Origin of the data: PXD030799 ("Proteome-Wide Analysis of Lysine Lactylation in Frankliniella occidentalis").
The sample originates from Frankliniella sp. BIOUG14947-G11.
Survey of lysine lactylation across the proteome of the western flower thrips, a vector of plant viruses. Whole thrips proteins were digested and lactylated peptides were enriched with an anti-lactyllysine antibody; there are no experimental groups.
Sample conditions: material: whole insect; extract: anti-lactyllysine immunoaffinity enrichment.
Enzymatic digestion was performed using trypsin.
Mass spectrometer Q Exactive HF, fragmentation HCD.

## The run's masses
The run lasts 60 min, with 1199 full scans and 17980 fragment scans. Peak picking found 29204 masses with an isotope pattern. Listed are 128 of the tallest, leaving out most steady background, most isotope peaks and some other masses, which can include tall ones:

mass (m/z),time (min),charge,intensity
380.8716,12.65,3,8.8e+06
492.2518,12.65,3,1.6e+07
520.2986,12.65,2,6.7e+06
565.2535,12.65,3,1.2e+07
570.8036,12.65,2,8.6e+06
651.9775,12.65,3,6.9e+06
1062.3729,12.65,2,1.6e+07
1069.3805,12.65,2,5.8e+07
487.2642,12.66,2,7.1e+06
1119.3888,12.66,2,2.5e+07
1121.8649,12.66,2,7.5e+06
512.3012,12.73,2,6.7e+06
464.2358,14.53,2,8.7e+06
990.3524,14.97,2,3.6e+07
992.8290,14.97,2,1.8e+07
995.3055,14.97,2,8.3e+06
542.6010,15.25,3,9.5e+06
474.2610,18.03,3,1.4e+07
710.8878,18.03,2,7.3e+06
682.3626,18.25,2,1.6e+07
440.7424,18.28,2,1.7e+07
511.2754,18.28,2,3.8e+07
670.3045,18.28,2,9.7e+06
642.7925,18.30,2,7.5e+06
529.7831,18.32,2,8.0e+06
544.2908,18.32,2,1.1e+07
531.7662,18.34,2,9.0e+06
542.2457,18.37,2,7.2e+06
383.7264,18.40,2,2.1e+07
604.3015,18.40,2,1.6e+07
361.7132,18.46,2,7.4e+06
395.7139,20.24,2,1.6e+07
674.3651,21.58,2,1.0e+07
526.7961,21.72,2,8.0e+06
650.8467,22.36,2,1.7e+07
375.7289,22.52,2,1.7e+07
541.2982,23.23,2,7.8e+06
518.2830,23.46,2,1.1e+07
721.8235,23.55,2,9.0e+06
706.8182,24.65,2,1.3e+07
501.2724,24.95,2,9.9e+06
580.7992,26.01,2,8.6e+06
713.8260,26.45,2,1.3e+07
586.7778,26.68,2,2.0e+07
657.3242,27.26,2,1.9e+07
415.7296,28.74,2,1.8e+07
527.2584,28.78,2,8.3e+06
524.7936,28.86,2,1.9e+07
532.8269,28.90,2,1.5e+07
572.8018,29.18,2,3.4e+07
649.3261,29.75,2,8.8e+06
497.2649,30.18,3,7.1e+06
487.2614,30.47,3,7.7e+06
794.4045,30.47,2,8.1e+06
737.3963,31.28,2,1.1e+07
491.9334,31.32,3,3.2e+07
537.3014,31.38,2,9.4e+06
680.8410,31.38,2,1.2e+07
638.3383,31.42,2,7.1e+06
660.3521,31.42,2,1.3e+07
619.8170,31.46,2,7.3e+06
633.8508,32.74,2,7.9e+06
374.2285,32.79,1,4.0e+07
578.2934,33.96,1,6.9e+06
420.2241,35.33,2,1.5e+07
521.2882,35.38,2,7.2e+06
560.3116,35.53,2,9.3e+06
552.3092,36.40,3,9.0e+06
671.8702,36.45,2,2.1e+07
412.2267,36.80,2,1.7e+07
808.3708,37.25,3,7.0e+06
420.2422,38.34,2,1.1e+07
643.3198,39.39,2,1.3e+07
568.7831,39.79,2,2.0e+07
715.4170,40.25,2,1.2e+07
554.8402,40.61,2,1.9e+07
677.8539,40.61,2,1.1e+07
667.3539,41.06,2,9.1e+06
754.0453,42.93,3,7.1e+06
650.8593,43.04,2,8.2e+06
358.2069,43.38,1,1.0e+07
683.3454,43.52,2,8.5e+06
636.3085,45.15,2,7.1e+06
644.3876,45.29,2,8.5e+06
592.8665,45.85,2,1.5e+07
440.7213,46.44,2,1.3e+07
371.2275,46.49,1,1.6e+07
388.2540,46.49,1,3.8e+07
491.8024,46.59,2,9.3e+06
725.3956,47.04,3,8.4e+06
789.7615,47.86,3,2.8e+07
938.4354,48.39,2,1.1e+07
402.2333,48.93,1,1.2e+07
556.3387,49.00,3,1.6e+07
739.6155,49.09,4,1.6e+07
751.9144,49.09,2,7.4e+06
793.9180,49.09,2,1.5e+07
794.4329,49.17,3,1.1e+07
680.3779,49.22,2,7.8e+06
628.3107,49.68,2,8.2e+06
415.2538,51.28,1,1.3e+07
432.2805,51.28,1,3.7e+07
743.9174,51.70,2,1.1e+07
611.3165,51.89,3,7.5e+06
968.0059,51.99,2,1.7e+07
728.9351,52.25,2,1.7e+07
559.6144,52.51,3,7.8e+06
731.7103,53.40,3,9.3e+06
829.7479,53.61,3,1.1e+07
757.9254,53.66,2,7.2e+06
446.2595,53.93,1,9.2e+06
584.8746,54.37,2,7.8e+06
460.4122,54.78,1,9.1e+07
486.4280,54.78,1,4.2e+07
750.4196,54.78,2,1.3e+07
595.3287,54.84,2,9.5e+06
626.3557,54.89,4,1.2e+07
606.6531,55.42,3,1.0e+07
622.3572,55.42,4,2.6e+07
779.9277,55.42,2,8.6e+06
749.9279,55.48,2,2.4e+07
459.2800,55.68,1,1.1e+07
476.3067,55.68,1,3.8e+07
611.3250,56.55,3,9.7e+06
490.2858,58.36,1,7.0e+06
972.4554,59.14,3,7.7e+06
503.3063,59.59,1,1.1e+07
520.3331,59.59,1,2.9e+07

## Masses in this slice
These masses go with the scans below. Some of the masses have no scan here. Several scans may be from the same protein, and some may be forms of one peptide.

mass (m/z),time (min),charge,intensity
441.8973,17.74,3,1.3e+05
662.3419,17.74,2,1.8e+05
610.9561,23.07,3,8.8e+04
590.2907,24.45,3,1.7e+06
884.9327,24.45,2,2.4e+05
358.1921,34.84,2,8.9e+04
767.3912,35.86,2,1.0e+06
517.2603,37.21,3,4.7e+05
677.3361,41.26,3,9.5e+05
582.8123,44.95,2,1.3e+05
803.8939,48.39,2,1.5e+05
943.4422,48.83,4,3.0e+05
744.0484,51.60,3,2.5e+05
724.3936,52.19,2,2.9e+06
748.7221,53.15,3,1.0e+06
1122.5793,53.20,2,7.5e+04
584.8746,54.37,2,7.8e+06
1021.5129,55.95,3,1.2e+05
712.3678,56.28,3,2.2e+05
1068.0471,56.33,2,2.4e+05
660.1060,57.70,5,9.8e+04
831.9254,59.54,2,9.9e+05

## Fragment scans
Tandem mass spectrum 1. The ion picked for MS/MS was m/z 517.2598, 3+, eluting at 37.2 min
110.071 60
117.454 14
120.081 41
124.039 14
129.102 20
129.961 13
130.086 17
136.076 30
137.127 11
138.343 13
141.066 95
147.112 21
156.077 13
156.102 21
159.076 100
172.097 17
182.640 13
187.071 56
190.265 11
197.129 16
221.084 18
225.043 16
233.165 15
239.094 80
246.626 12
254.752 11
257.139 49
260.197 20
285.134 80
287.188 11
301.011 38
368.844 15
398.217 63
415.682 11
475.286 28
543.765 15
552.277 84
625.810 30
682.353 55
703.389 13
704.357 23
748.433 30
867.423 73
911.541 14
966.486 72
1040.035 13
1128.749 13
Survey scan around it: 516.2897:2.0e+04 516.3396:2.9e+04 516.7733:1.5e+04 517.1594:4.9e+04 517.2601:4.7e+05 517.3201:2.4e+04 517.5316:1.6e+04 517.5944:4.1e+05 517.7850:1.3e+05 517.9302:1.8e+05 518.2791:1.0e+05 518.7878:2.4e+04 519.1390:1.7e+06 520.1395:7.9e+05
Candidates, best first:
1) GEIFHVYNDSQLK, probability 99%
From: Allergen Cr-PI-like (LOC113204018, A0A6J1S6G5, Frankliniella occidentalis)
Ion assignments: 147.112 (y1) | 260.197 (y2) | 475.286 (y4) | 704.357 (y6) | 867.423 (y7) | 966.486 (y8) | 552.277 (y9 2+) | 625.810 (y10 2+) | 682.353 (y11 2+) | 187.071 (b2) | 129.102 (y1-H2O) | 130.086 (y1-NH3) | 543.765 (y9-NH3 2+) | 159.076 (a2) | 257.139 (internal-FH-CO) | 285.134 (internal-FH) | 398.217 (internal-IFH) | 110.071 (imm(H)) | 120.081 (imm(F)) | 136.076 (imm(Y))

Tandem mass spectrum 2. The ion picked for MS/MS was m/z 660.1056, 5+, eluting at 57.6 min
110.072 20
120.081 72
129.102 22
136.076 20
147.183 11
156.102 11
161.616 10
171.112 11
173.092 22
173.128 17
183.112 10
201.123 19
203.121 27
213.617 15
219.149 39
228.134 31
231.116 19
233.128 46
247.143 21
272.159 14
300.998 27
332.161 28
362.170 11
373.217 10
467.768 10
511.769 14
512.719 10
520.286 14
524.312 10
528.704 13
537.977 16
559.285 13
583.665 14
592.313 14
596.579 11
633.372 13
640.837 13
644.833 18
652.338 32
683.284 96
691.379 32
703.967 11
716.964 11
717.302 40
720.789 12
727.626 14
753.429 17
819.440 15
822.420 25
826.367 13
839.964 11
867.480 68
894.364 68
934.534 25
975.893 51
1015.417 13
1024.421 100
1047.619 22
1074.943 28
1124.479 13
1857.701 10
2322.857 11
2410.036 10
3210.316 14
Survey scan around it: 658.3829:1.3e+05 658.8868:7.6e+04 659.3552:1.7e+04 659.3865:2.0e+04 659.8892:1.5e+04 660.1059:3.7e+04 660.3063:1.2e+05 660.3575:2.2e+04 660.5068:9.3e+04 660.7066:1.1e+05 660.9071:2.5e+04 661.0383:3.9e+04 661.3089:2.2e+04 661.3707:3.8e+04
Candidates, best first:
1) AGVPYALFVMVTPYGADEHEHADYYHSEK, probability 90%
From: a variant or close relative of Allergen Cr-PI-like (LOC113204018, A0A6J1S6G5, Frankliniella occidentalis)
Ion assignments: 332.161 (y5 2+) | 826.367 (y6) | 894.364 (y15 2+) | 596.579 (y15 3+) | 975.893 (y16 2+) | 1024.421 (y17 2+) | 683.284 (y17 3+) | 1074.943 (y18 2+) | 716.964 (y18 3+) | 1124.479 (y19 2+) | 228.134 (b3) | 559.285 (b6) | 819.440 (b8) | 129.102 (y1-H2O) | 173.092 (y3-H2O 2+) | 1015.417 (y17-H2O 2+) | 173.128 (internal-VT-CO) | 183.112 (internal-VT-H2O) | 201.123 (internal-VT) | 203.121 (internal-VM-CO) | 219.149 (internal-FV-CO) | 231.116 (internal-VM) | 247.143 (internal-FV) | 362.170 (internal-TPY) | 592.313 (internal-PYALF) | 691.379 (internal-PYALFV) | 110.072 (imm(H)) | 120.081 (imm(F)) | 136.076 (imm(Y))

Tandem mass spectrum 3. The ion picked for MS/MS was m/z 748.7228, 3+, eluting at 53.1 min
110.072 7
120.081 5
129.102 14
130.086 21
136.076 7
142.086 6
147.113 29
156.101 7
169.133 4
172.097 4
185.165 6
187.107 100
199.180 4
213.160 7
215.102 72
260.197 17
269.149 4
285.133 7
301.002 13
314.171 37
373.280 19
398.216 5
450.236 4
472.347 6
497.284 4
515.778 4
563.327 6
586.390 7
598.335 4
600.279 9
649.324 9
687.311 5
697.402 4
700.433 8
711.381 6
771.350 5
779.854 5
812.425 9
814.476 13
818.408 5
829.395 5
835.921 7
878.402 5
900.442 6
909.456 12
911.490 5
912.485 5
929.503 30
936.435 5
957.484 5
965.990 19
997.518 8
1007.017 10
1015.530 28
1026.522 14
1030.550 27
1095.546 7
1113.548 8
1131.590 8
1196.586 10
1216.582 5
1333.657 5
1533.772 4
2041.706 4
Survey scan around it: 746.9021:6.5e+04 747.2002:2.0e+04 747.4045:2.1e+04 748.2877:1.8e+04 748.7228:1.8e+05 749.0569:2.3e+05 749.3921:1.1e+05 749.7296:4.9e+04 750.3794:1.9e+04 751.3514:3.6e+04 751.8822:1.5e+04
Candidates, best first:
1) DVVIFHK(lac)DSTTDNNNVLIK, probability 90%
From: a variant or close relative of Allergen Cr-PI-like (LOC113204018, A0A6J1S6G5, Frankliniella occidentalis)
Ion assignments: 147.113 (y1) | 260.197 (y2) | 373.280 (y3) | 472.347 (y4) | 586.390 (y5) | 700.433 (y6) | 814.476 (y7) | 929.503 (y8) | 1030.550 (y9) | 515.778 (y9 2+) | 1131.590 (y10) | 1333.657 (y12) | 1533.772 (y13) | 835.921 (y14 2+) | 909.456 (y15 2+) | 965.990 (y16 2+) | 1015.530 (y17 2+) | 215.102 (b2) | 314.171 (b3) | 711.381 (b6) | 911.490 (b7) | 1026.522 (b8) | 1113.548 (b9) | 936.435 (b16 2+) | 129.102 (y1-H2O) | 130.086 (y1-NH3) | 912.485 (y8-NH3) | 900.442 (y15-H2O 2+) | 957.484 (y16-NH3 2+) | 1007.017 (y17-NH3 2+) | 1095.546 (b9-H2O) | 1196.586 (b10-H2O) | 649.324 (b11-H2O 2+) | 187.107 (a2) | 185.165 (internal-VI-CO) | 213.160 (internal-VI) | 285.133 (internal-FH) | 398.216 (internal-IFH) | 497.284 (internal-VIFH) | 598.335 (internal-IFHK(lac)) | 600.279 (internal-FHK(lac)D) | 110.072 (imm(H)) | 120.081 (imm(F))

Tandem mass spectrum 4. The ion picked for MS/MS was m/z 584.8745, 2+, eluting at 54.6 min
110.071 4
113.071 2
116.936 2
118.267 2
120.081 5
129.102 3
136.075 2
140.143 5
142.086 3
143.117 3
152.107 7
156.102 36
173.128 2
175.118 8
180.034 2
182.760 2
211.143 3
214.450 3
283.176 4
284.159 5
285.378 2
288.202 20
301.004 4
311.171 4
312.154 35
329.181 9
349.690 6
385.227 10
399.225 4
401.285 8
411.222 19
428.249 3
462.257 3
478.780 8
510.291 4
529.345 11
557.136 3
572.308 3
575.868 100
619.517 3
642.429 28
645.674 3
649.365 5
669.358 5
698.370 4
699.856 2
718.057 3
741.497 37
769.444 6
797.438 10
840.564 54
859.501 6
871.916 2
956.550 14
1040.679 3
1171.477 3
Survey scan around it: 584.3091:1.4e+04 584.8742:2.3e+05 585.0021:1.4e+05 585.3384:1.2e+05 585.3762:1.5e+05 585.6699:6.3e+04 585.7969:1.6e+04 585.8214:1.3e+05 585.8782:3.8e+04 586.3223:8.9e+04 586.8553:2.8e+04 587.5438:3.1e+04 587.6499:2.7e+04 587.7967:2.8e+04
Candidates, best first:
1) QK(lac)VVLQLLR, probability 90%
From: Allergen Cr-PI-like (LOC113204018, A0A6J1S6G5, Frankliniella occidentalis)
Ion assignments: 175.118 (y1) | 288.202 (y2) | 401.285 (y3) | 529.345 (y4) | 642.429 (y5) | 741.497 (y6) | 840.564 (y7) | 1040.679 (y8) | 329.181 (b2) | 428.249 (b3) | 311.171 (b2-H2O) | 312.154 (b2-NH3) | 411.222 (b3-NH3) | 510.291 (b4-NH3) | 575.868 (precursor-H2O 2+)

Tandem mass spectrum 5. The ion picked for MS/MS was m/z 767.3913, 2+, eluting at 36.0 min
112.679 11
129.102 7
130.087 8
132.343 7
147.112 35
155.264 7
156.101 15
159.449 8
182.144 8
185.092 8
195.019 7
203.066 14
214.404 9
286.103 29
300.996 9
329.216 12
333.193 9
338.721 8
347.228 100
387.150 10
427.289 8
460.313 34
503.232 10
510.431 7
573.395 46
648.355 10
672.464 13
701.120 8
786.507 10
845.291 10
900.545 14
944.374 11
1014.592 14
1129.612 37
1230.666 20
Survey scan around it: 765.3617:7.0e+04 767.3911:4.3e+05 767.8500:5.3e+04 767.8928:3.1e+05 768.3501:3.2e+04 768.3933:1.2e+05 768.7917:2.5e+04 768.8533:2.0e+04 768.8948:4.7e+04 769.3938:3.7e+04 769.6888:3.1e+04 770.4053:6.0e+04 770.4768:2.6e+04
Candidates, best first:
1) DSTTDNNNVLIK(lac)K, probability 90%
From: a variant or close relative of Allergen Cr-PI-like (LOC113204018, A0A6J1S6G5, Frankliniella occidentalis)
Ion assignments: 147.112 (y1) | 347.228 (y2) | 460.313 (y3) | 573.395 (y4) | 672.464 (y5) | 786.507 (y6) | 900.545 (y7) | 1014.592 (y8) | 1129.612 (y9) | 1230.666 (y10) | 203.066 (b2) | 129.102 (y1-H2O) | 130.087 (y1-NH3) | 329.216 (y2-H2O) | 286.103 (b3-H2O) | 387.150 (b4-H2O) | 845.291 (b8-NH3) | 427.289 (internal-LIK(lac))

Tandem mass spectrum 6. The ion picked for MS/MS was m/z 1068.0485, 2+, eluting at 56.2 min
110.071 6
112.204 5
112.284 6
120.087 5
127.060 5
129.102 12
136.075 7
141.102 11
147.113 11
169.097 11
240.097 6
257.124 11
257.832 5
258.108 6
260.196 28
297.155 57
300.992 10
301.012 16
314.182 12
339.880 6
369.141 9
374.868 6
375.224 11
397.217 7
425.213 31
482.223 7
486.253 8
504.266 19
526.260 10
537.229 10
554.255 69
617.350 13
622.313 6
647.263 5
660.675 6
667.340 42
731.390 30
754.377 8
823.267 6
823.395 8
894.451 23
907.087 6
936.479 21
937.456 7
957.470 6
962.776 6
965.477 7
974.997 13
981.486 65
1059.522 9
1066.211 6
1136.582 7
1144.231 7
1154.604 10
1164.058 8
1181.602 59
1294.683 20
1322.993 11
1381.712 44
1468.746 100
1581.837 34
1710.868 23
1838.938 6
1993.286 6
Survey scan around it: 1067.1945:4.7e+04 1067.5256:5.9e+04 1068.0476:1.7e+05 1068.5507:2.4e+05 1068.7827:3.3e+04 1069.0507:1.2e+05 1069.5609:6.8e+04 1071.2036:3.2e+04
Candidates, best first:
1) PAQQEISSIK(lac)SYNIEDLK, probability 90%
From: a variant or close relative of Allergen Cr-PI-like (LOC113204018, A0A6J1S6G5, Frankliniella occidentalis)
Ion assignments: 147.113 (y1) | 260.196 (y2) | 375.224 (y3) | 504.266 (y4) | 617.350 (y5) | 731.390 (y6) | 894.451 (y7) | 981.486 (y8) | 1181.602 (y9) | 1294.683 (y10) | 1381.712 (y11) | 1468.746 (y12) | 1581.837 (y13) | 1710.868 (y14) | 1838.938 (y15) | 169.097 (b2) | 297.155 (b3) | 425.213 (b4) | 554.255 (b5) | 667.340 (b6) | 754.377 (b7) | 1154.604 (b10) | 129.102 (y1-H2O) | 486.253 (y4-H2O) | 974.997 (y16-H2O 2+) | 537.229 (b5-NH3) | 823.395 (b8-H2O) | 936.479 (b9-H2O) | 937.456 (b9-NH3) | 1136.582 (b10-H2O) | 141.102 (a2) | 397.217 (a4) | 526.260 (a5) | 1059.522 (precursor-NH3 2+) | 240.097 (internal-QE-H2O) | 257.124 (internal-QQ) | 258.108 (internal-QE) | 136.075 (imm(Y))

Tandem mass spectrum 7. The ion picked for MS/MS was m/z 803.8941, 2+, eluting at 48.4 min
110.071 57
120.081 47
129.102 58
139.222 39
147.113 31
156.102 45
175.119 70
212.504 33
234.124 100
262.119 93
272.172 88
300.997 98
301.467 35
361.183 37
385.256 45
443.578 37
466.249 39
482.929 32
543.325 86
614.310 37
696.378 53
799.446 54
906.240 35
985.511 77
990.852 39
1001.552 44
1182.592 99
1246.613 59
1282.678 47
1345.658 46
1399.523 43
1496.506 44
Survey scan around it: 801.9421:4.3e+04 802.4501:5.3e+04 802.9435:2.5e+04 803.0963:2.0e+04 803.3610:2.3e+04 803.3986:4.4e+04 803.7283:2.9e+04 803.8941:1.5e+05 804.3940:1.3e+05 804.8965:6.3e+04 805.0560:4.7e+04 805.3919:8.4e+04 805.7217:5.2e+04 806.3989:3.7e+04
Candidates, best first:
1) NFVNM(ox)WQQGTLPR, probability 99%
From: a variant or close relative of Allergen Cr-PI-like (LOC113204018, A0A6J1S6G5, Frankliniella occidentalis)
Ion assignments: 175.119 (y1) | 272.172 (y2) | 385.256 (y3) | 543.325 (y5) | 799.446 (y7) | 985.511 (y8) | 1246.613 (y10) | 1345.658 (y11) | 262.119 (b2) | 361.183 (b3) | 234.124 (a2) | 120.081 (imm(F))

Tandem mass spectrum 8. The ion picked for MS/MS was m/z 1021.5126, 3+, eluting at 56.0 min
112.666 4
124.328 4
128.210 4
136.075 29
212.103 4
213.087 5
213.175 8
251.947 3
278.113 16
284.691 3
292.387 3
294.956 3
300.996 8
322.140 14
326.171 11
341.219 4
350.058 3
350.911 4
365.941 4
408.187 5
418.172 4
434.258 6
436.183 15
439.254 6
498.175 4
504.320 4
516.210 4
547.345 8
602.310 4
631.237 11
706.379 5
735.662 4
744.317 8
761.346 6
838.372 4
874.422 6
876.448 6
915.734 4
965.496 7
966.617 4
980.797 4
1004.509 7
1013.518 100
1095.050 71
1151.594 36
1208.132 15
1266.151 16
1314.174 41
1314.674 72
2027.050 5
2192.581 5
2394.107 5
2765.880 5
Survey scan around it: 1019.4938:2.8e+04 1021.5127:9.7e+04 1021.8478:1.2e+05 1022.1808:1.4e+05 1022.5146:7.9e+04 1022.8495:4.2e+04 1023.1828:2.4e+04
Candidates, best first:
1) TGYNPDLLYPNGAQFPARPAEQDISSIK, probability 90%
From: Allergen Cr-PI-like (LOC113204018, A0A6J1S6G5, Frankliniella occidentalis)
Ion assignments: 434.258 (y4) | 547.345 (y5) | 706.379 (y13 2+) | 1013.518 (y19 2+) | 1095.050 (y20 2+) | 1151.594 (y21 2+) | 1208.132 (y22 2+) | 1314.174 (y24 2+) | 322.140 (b3) | 436.183 (b4) | 761.346 (b7) | 874.422 (b8) | 1004.509 (y19-H2O 2+) | 418.172 (b4-H2O) | 516.210 (b5-NH3) | 631.237 (b6-NH3) | 744.317 (b7-NH3) | 408.187 (a4) | 212.103 (internal-NP) | 213.087 (internal-PD) | 278.113 (internal-YN) | 326.171 (internal-PDL) | 439.254 (internal-PDLL) | 136.075 (imm(Y)) | 1314.674 (y24 2+ 13C)

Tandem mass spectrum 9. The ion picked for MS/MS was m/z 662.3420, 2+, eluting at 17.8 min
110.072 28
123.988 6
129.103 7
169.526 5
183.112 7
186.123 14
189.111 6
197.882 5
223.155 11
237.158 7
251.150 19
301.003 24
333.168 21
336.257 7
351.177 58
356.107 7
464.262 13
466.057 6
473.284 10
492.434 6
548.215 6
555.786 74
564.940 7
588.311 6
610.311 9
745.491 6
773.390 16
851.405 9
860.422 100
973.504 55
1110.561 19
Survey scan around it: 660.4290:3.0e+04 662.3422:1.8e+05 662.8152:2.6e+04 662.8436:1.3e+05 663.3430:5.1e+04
Candidates, best first:
1) NVHISGQDVAQR, probability 99%
From: Allergen Cr-PI-like (LOC113204018, A0A6J1S6G5, Frankliniella occidentalis)
Ion assignments: 473.284 (y4) | 588.311 (y5) | 773.390 (y7) | 860.422 (y8) | 973.504 (y9) | 1110.561 (y10) | 555.786 (y10 2+) | 351.177 (b3) | 464.262 (b4) | 851.405 (b8) | 333.168 (b3-H2O) | 186.123 (a2) | 223.155 (internal-HI-CO) | 251.150 (internal-HI) | 110.072 (imm(H))

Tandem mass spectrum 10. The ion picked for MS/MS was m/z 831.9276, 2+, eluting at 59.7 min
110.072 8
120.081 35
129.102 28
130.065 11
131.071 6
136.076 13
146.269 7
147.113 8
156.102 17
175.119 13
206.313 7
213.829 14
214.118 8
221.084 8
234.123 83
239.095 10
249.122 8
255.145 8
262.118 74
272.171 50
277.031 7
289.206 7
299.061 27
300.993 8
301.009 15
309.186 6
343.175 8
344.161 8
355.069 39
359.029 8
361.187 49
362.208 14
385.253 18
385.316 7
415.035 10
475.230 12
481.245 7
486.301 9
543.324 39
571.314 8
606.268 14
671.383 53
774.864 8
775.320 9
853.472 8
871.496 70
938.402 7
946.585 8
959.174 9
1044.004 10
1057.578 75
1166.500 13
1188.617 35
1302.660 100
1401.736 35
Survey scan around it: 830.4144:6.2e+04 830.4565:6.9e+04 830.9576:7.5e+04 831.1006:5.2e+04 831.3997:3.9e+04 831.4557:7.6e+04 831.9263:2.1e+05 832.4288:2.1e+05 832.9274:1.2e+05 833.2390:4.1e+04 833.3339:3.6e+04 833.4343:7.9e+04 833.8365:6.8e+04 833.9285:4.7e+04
Candidates, best first:
1) NFVNMWK(lac)QGTLPR, probability 90%
From: Allergen Cr-PI-like (LOC113204018, A0A6J1S6G5, Frankliniella occidentalis)
Ion assignments: 175.119 (y1) | 272.171 (y2) | 385.253 (y3) | 486.301 (y4) | 543.324 (y5) | 671.383 (y6) | 871.496 (y7) | 1057.578 (y8) | 1188.617 (y9) | 1302.660 (y10) | 1401.736 (y11) | 262.118 (b2) | 361.187 (b3) | 475.230 (b4) | 606.268 (b5) | 255.145 (y2-NH3) | 343.175 (b3-H2O) | 344.161 (b3-NH3) | 775.320 (b6-NH3) | 234.123 (a2) | 214.118 (internal-VN) | 120.081 (imm(F))

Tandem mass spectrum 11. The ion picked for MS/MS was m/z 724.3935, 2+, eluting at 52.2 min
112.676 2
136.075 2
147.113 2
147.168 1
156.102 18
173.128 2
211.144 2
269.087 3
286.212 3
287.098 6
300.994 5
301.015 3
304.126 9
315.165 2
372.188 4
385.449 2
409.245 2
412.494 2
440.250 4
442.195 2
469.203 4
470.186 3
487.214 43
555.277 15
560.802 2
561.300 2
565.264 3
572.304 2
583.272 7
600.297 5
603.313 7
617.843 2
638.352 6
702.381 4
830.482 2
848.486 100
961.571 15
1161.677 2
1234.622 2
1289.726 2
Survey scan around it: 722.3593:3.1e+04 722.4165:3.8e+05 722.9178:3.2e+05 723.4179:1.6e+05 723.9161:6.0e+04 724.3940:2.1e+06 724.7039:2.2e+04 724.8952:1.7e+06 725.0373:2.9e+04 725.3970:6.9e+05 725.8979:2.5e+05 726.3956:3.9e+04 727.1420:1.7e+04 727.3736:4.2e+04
Candidates, best first:
1) DGNK(lac)IPITQYVK, probability 90%
From: a variant or close relative of Allergen Cr-PI-like (LOC113204018, A0A6J1S6G5, Frankliniella occidentalis)
Ion assignments: 147.113 (y1) | 409.245 (y3) | 638.352 (y5) | 848.486 (y7) | 961.571 (y8) | 1161.677 (y9) | 287.098 (b3) | 487.214 (b4) | 600.297 (b5) | 830.482 (y7-H2O) | 269.087 (b3-H2O) | 469.203 (b4-H2O) | 470.186 (b4-NH3) | 583.272 (b5-NH3) | 572.304 (a5) | 211.144 (internal-IP) | 315.165 (internal-NK(lac)) | 372.188 (internal-GNK(lac)) | 440.250 (internal-PITQ) | 603.313 (internal-PITQY) | 702.381 (internal-PITQYV) | 136.075 (imm(Y))

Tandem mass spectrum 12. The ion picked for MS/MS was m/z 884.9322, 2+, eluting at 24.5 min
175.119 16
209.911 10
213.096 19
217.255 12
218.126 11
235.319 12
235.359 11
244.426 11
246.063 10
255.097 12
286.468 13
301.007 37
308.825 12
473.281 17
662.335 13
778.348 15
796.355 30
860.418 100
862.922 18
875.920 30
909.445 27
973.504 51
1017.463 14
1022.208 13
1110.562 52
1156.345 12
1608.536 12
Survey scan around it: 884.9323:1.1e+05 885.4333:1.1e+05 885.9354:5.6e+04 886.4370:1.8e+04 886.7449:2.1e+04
Against scan 9, the neutral mass is about 445.18 Da heavier. Shared peaks include that scan's y4, y8, y9 and y10. Moved by the same mass: scan 9's b3 to 796.355 (b8 here), b4 to 909.445 (b9 here).
Candidates, best first:
1) TGATDNVHISGQDVAQR, probability 90%
From: Allergen Cr-PI-like (LOC113204018, A0A6J1S6G5, Frankliniella occidentalis)
Ion assignments: 175.119 (y1) | 473.281 (y4) | 860.418 (y8) | 973.504 (y9) | 1110.562 (y10) | 662.335 (y12 2+) | 796.355 (b8) | 909.445 (b9) | 778.348 (b8-H2O) | 875.920 (precursor-H2O 2+)

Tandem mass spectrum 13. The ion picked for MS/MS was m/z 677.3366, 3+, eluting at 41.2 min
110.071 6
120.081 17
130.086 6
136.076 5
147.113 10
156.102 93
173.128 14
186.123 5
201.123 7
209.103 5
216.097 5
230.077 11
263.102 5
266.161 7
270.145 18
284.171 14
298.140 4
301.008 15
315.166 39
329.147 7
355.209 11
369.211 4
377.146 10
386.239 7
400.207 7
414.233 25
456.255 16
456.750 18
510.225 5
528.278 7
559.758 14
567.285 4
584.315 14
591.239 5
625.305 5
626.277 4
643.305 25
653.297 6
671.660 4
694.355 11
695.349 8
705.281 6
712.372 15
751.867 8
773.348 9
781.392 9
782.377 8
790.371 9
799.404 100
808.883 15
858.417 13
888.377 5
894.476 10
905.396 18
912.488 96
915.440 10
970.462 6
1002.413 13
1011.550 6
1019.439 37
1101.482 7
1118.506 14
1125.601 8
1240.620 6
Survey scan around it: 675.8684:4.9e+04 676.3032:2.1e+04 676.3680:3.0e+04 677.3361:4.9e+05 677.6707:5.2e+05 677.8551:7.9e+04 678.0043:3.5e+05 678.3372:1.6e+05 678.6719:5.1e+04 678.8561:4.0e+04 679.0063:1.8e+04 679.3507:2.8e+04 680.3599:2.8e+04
Candidates, best first:
1) K(lac)NVNDFDNVLSQQTAHK, probability 35%
From: a variant or close relative of Allergen Cr-PI-like (LOC113204018, A0A6J1S6G5, Frankliniella occidentalis), if the peptide is right
Ion assignments: 147.113 (y1) | 284.171 (y2) | 355.209 (y3) | 456.255 (y4) | 584.315 (y5) | 712.372 (y6) | 799.404 (y7) | 400.207 (y7 2+) | 912.488 (y8) | 456.750 (y8 2+) | 1011.550 (y9) | 1125.601 (y10) | 1240.620 (y11) | 694.355 (y12 2+) | 751.867 (y13 2+) | 808.883 (y14 2+) | 858.417 (y15 2+) | 915.440 (y16 2+) | 315.166 (b2) | 414.233 (b3) | 528.278 (b4) | 643.305 (b5) | 790.371 (b6) | 905.396 (b7) | 1019.439 (b8) | 510.225 (b8 2+) | 1118.506 (b9) | 559.758 (b9 2+) | 130.086 (y1-NH3) | 266.161 (y2-H2O) | 567.285 (y5-NH3) | 695.349 (y6-NH3) | 781.392 (y7-H2O) | 782.377 (y7-NH3) | 894.476 (y8-H2O) | 298.140 (b2-NH3) | 626.277 (b5-NH3) | 773.348 (b6-NH3) | 888.377 (b7-NH3) | 1002.413 (b8-NH3) | 1101.482 (b9-NH3) | 173.128 (a1) | 386.239 (a3) | 671.660 (precursor-NH3 3+) | 201.123 (internal-LS) | 209.103 (internal-AH) | 216.097 (internal-SQ) | 230.077 (internal-ND) | 263.102 (internal-DF) | 329.147 (internal-VND) | 377.146 (internal-NDF) | 110.071 (imm(H)) | 120.081 (imm(F))

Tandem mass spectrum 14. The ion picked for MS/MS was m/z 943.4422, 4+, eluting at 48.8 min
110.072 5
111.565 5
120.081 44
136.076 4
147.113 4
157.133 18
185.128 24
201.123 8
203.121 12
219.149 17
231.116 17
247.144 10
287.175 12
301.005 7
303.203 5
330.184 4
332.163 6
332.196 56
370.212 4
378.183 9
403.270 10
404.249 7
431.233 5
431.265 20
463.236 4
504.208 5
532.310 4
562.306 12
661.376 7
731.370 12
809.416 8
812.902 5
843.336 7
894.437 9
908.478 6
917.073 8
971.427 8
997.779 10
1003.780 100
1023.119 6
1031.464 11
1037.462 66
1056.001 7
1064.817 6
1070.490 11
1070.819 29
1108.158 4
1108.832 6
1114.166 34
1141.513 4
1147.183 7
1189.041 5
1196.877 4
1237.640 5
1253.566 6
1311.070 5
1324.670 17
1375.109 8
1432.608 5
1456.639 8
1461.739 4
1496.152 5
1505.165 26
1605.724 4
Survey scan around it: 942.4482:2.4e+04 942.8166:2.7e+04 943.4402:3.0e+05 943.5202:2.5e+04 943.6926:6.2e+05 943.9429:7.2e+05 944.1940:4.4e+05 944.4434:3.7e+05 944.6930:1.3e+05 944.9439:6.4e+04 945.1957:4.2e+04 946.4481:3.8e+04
Candidates, best first:
1) ALFVMVTPYGADEHEHADYYHSEK(lac)VNYQTGVK, probability 90%
From: a variant or close relative of Allergen Cr-PI-like (LOC113204018, A0A6J1S6G5, Frankliniella occidentalis)
Ion assignments: 147.113 (y1) | 303.203 (y3) | 404.249 (y4) | 532.310 (y5) | 809.416 (y7) | 908.478 (y8) | 1237.640 (y10) | 1324.670 (y11) | 1461.739 (y12) | 731.370 (y12 2+) | 812.902 (y13 2+) | 894.437 (y14 2+) | 1056.001 (y17 2+) | 1189.041 (y19 2+) | 1253.566 (y20 2+) | 1311.070 (y21 2+) | 1375.109 (y23 2+) | 917.073 (y23 3+) | 1456.639 (y24 2+) | 971.427 (y24 3+) | 1505.165 (y25 2+) | 1003.780 (y25 3+) | 1037.462 (y26 3+) | 1070.490 (y27 3+) | 1114.166 (y28 3+) | 1147.183 (y29 3+) | 185.128 (b2) | 332.196 (b3) | 431.265 (b4) | 562.306 (b5) | 661.376 (b6) | 1496.152 (y25-H2O 2+) | 157.133 (a2) | 403.270 (a4) | 201.123 (internal-VT) | 203.121 (internal-VM-CO) | 219.149 (internal-FV-CO) | 231.116 (internal-VM) | 247.144 (internal-FV) | 330.184 (internal-VMV) | 332.163 (internal-MVT) | 378.183 (internal-FVM) | 431.233 (internal-VMVT) | 504.208 (internal-PYGAD) | 110.072 (imm(H)) | 120.081 (imm(F)) | 136.076 (imm(Y)) | 1070.819 (y27 3+ 13C)

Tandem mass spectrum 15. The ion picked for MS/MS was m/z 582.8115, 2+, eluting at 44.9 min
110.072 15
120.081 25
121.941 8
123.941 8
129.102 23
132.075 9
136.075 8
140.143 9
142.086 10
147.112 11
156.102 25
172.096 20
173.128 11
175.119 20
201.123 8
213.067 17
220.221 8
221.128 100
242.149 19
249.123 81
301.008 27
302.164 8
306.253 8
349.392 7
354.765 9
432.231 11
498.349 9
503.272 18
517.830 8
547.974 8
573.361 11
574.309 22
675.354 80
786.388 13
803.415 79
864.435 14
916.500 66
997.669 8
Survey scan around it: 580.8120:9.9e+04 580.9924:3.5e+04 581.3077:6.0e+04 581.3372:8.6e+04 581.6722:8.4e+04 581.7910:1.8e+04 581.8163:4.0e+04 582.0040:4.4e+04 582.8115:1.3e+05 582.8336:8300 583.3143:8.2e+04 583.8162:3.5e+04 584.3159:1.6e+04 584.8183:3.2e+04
Candidates, best first:
1) TFIQTAAWAR, probability 99%
From: a variant or close relative of Allergen Cr-PI-like (LOC113204018, A0A6J1S6G5, Frankliniella occidentalis)
Ion assignments: 175.119 (y1) | 432.231 (y3) | 503.272 (y4) | 574.309 (y5) | 675.354 (y6) | 803.415 (y7) | 916.500 (y8) | 249.123 (b2) | 786.388 (y7-NH3) | 221.128 (a2) | 242.149 (internal-IQ) | 120.081 (imm(F))

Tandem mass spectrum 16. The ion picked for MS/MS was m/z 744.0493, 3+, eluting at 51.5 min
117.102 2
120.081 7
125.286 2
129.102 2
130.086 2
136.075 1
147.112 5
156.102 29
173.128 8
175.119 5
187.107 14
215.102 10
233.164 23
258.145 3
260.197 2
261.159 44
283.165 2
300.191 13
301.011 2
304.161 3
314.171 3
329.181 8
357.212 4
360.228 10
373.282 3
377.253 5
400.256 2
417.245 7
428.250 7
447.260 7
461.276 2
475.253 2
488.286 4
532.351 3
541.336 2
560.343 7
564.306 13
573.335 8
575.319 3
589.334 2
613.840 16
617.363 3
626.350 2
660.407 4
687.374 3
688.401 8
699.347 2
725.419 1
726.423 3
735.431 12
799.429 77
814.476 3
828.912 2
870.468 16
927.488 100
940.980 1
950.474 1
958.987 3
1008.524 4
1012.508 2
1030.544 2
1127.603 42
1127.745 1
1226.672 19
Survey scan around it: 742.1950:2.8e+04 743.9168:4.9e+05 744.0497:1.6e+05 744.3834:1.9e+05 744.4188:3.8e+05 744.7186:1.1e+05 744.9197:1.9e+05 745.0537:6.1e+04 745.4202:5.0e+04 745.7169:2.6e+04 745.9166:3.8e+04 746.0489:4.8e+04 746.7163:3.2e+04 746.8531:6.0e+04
Candidates, best first:
1) DVVIFHK(cm)DSTTDNNNVLIK, probability 35%
From: a variant or close relative of Allergen Cr-PI-like (LOC113204018, A0A6J1S6G5, Frankliniella occidentalis), if the peptide is right
Ion assignments: 147.112 (y1) | 260.197 (y2) | 373.282 (y3) | 814.476 (y7) | 1030.544 (y9) | 828.912 (y14 2+) | 958.987 (y16 2+) | 1008.524 (y17 2+) | 215.102 (b2) | 314.171 (b3) | 1012.508 (b8) | 129.102 (y1-H2O) | 130.086 (y1-NH3) | 950.474 (y16-NH3 2+) | 187.107 (a2) | 120.081 (imm(F))

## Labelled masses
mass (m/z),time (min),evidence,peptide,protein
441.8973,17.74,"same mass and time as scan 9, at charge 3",NVHISGQDVAQR,Allergen Cr-PI-like (A0A6J1S6G5)
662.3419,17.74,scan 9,NVHISGQDVAQR,Allergen Cr-PI-like (A0A6J1S6G5)
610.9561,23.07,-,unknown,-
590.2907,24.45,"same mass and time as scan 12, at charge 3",TGATDNVHISGQDVAQR,Allergen Cr-PI-like (A0A6J1S6G5)
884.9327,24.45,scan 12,TGATDNVHISGQDVAQR,Allergen Cr-PI-like (A0A6J1S6G5)
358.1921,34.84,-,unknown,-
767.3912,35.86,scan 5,DSTTDNNNVLIK(lac)K,a variant or close relative of Allergen Cr-PI-like (A0A6J1S6G5)
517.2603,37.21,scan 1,GEIFHVYNDSQLK,Allergen Cr-PI-like (A0A6J1S6G5)
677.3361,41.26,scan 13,K(lac)NVNDFDNVLSQQTAHK (only a guess),"a variant or close relative of Allergen Cr-PI-like (A0A6J1S6G5), if the peptide is right"
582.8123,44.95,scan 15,TFIQTAAWAR,a variant or close relative of Allergen Cr-PI-like (A0A6J1S6G5)
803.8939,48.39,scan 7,NFVNM(ox)WQQGTLPR,a variant or close relative of Allergen Cr-PI-like (A0A6J1S6G5)
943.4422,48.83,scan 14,ALFVMVTPYGADEHEHADYYHSEK(lac)VNYQTGVK,a variant or close relative of Allergen Cr-PI-like (A0A6J1S6G5)
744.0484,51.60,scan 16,DVVIFHK(cm)DSTTDNNNVLIK (only a guess),"a variant or close relative of Allergen Cr-PI-like (A0A6J1S6G5), if the peptide is right"
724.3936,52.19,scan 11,DGNK(lac)IPITQYVK,a variant or close relative of Allergen Cr-PI-like (A0A6J1S6G5)
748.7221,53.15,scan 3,DVVIFHK(lac)DSTTDNNNVLIK,a variant or close relative of Allergen Cr-PI-like (A0A6J1S6G5)
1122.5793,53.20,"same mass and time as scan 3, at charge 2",DVVIFHK(lac)DSTTDNNNVLIK,a variant or close relative of Allergen Cr-PI-like (A0A6J1S6G5)
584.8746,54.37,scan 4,QK(lac)VVLQLLR,Allergen Cr-PI-like (A0A6J1S6G5)
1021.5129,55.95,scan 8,TGYNPDLLYPNGAQFPARPAEQDISSIK,Allergen Cr-PI-like (A0A6J1S6G5)
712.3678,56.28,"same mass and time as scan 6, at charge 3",PAQQEISSIK(lac)SYNIEDLK,a variant or close relative of Allergen Cr-PI-like (A0A6J1S6G5)
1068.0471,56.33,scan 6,PAQQEISSIK(lac)SYNIEDLK,a variant or close relative of Allergen Cr-PI-like (A0A6J1S6G5)
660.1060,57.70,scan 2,AGVPYALFVMVTPYGADEHEHADYYHSEK,a variant or close relative of Allergen Cr-PI-like (A0A6J1S6G5)
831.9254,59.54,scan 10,NFVNMWK(lac)QGTLPR,Allergen Cr-PI-like (A0A6J1S6G5)

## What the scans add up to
- Scans 1, 2, 3, 4, 5, 6, 7, 8, 9, 10, 11, 12, 14 and 15: 14 peptides of Allergen Cr-PI-like (LOC113204018, A0A6J1S6G5, Frankliniella occidentalis) or of its close relatives. Scans 13 and 16 may belong here too.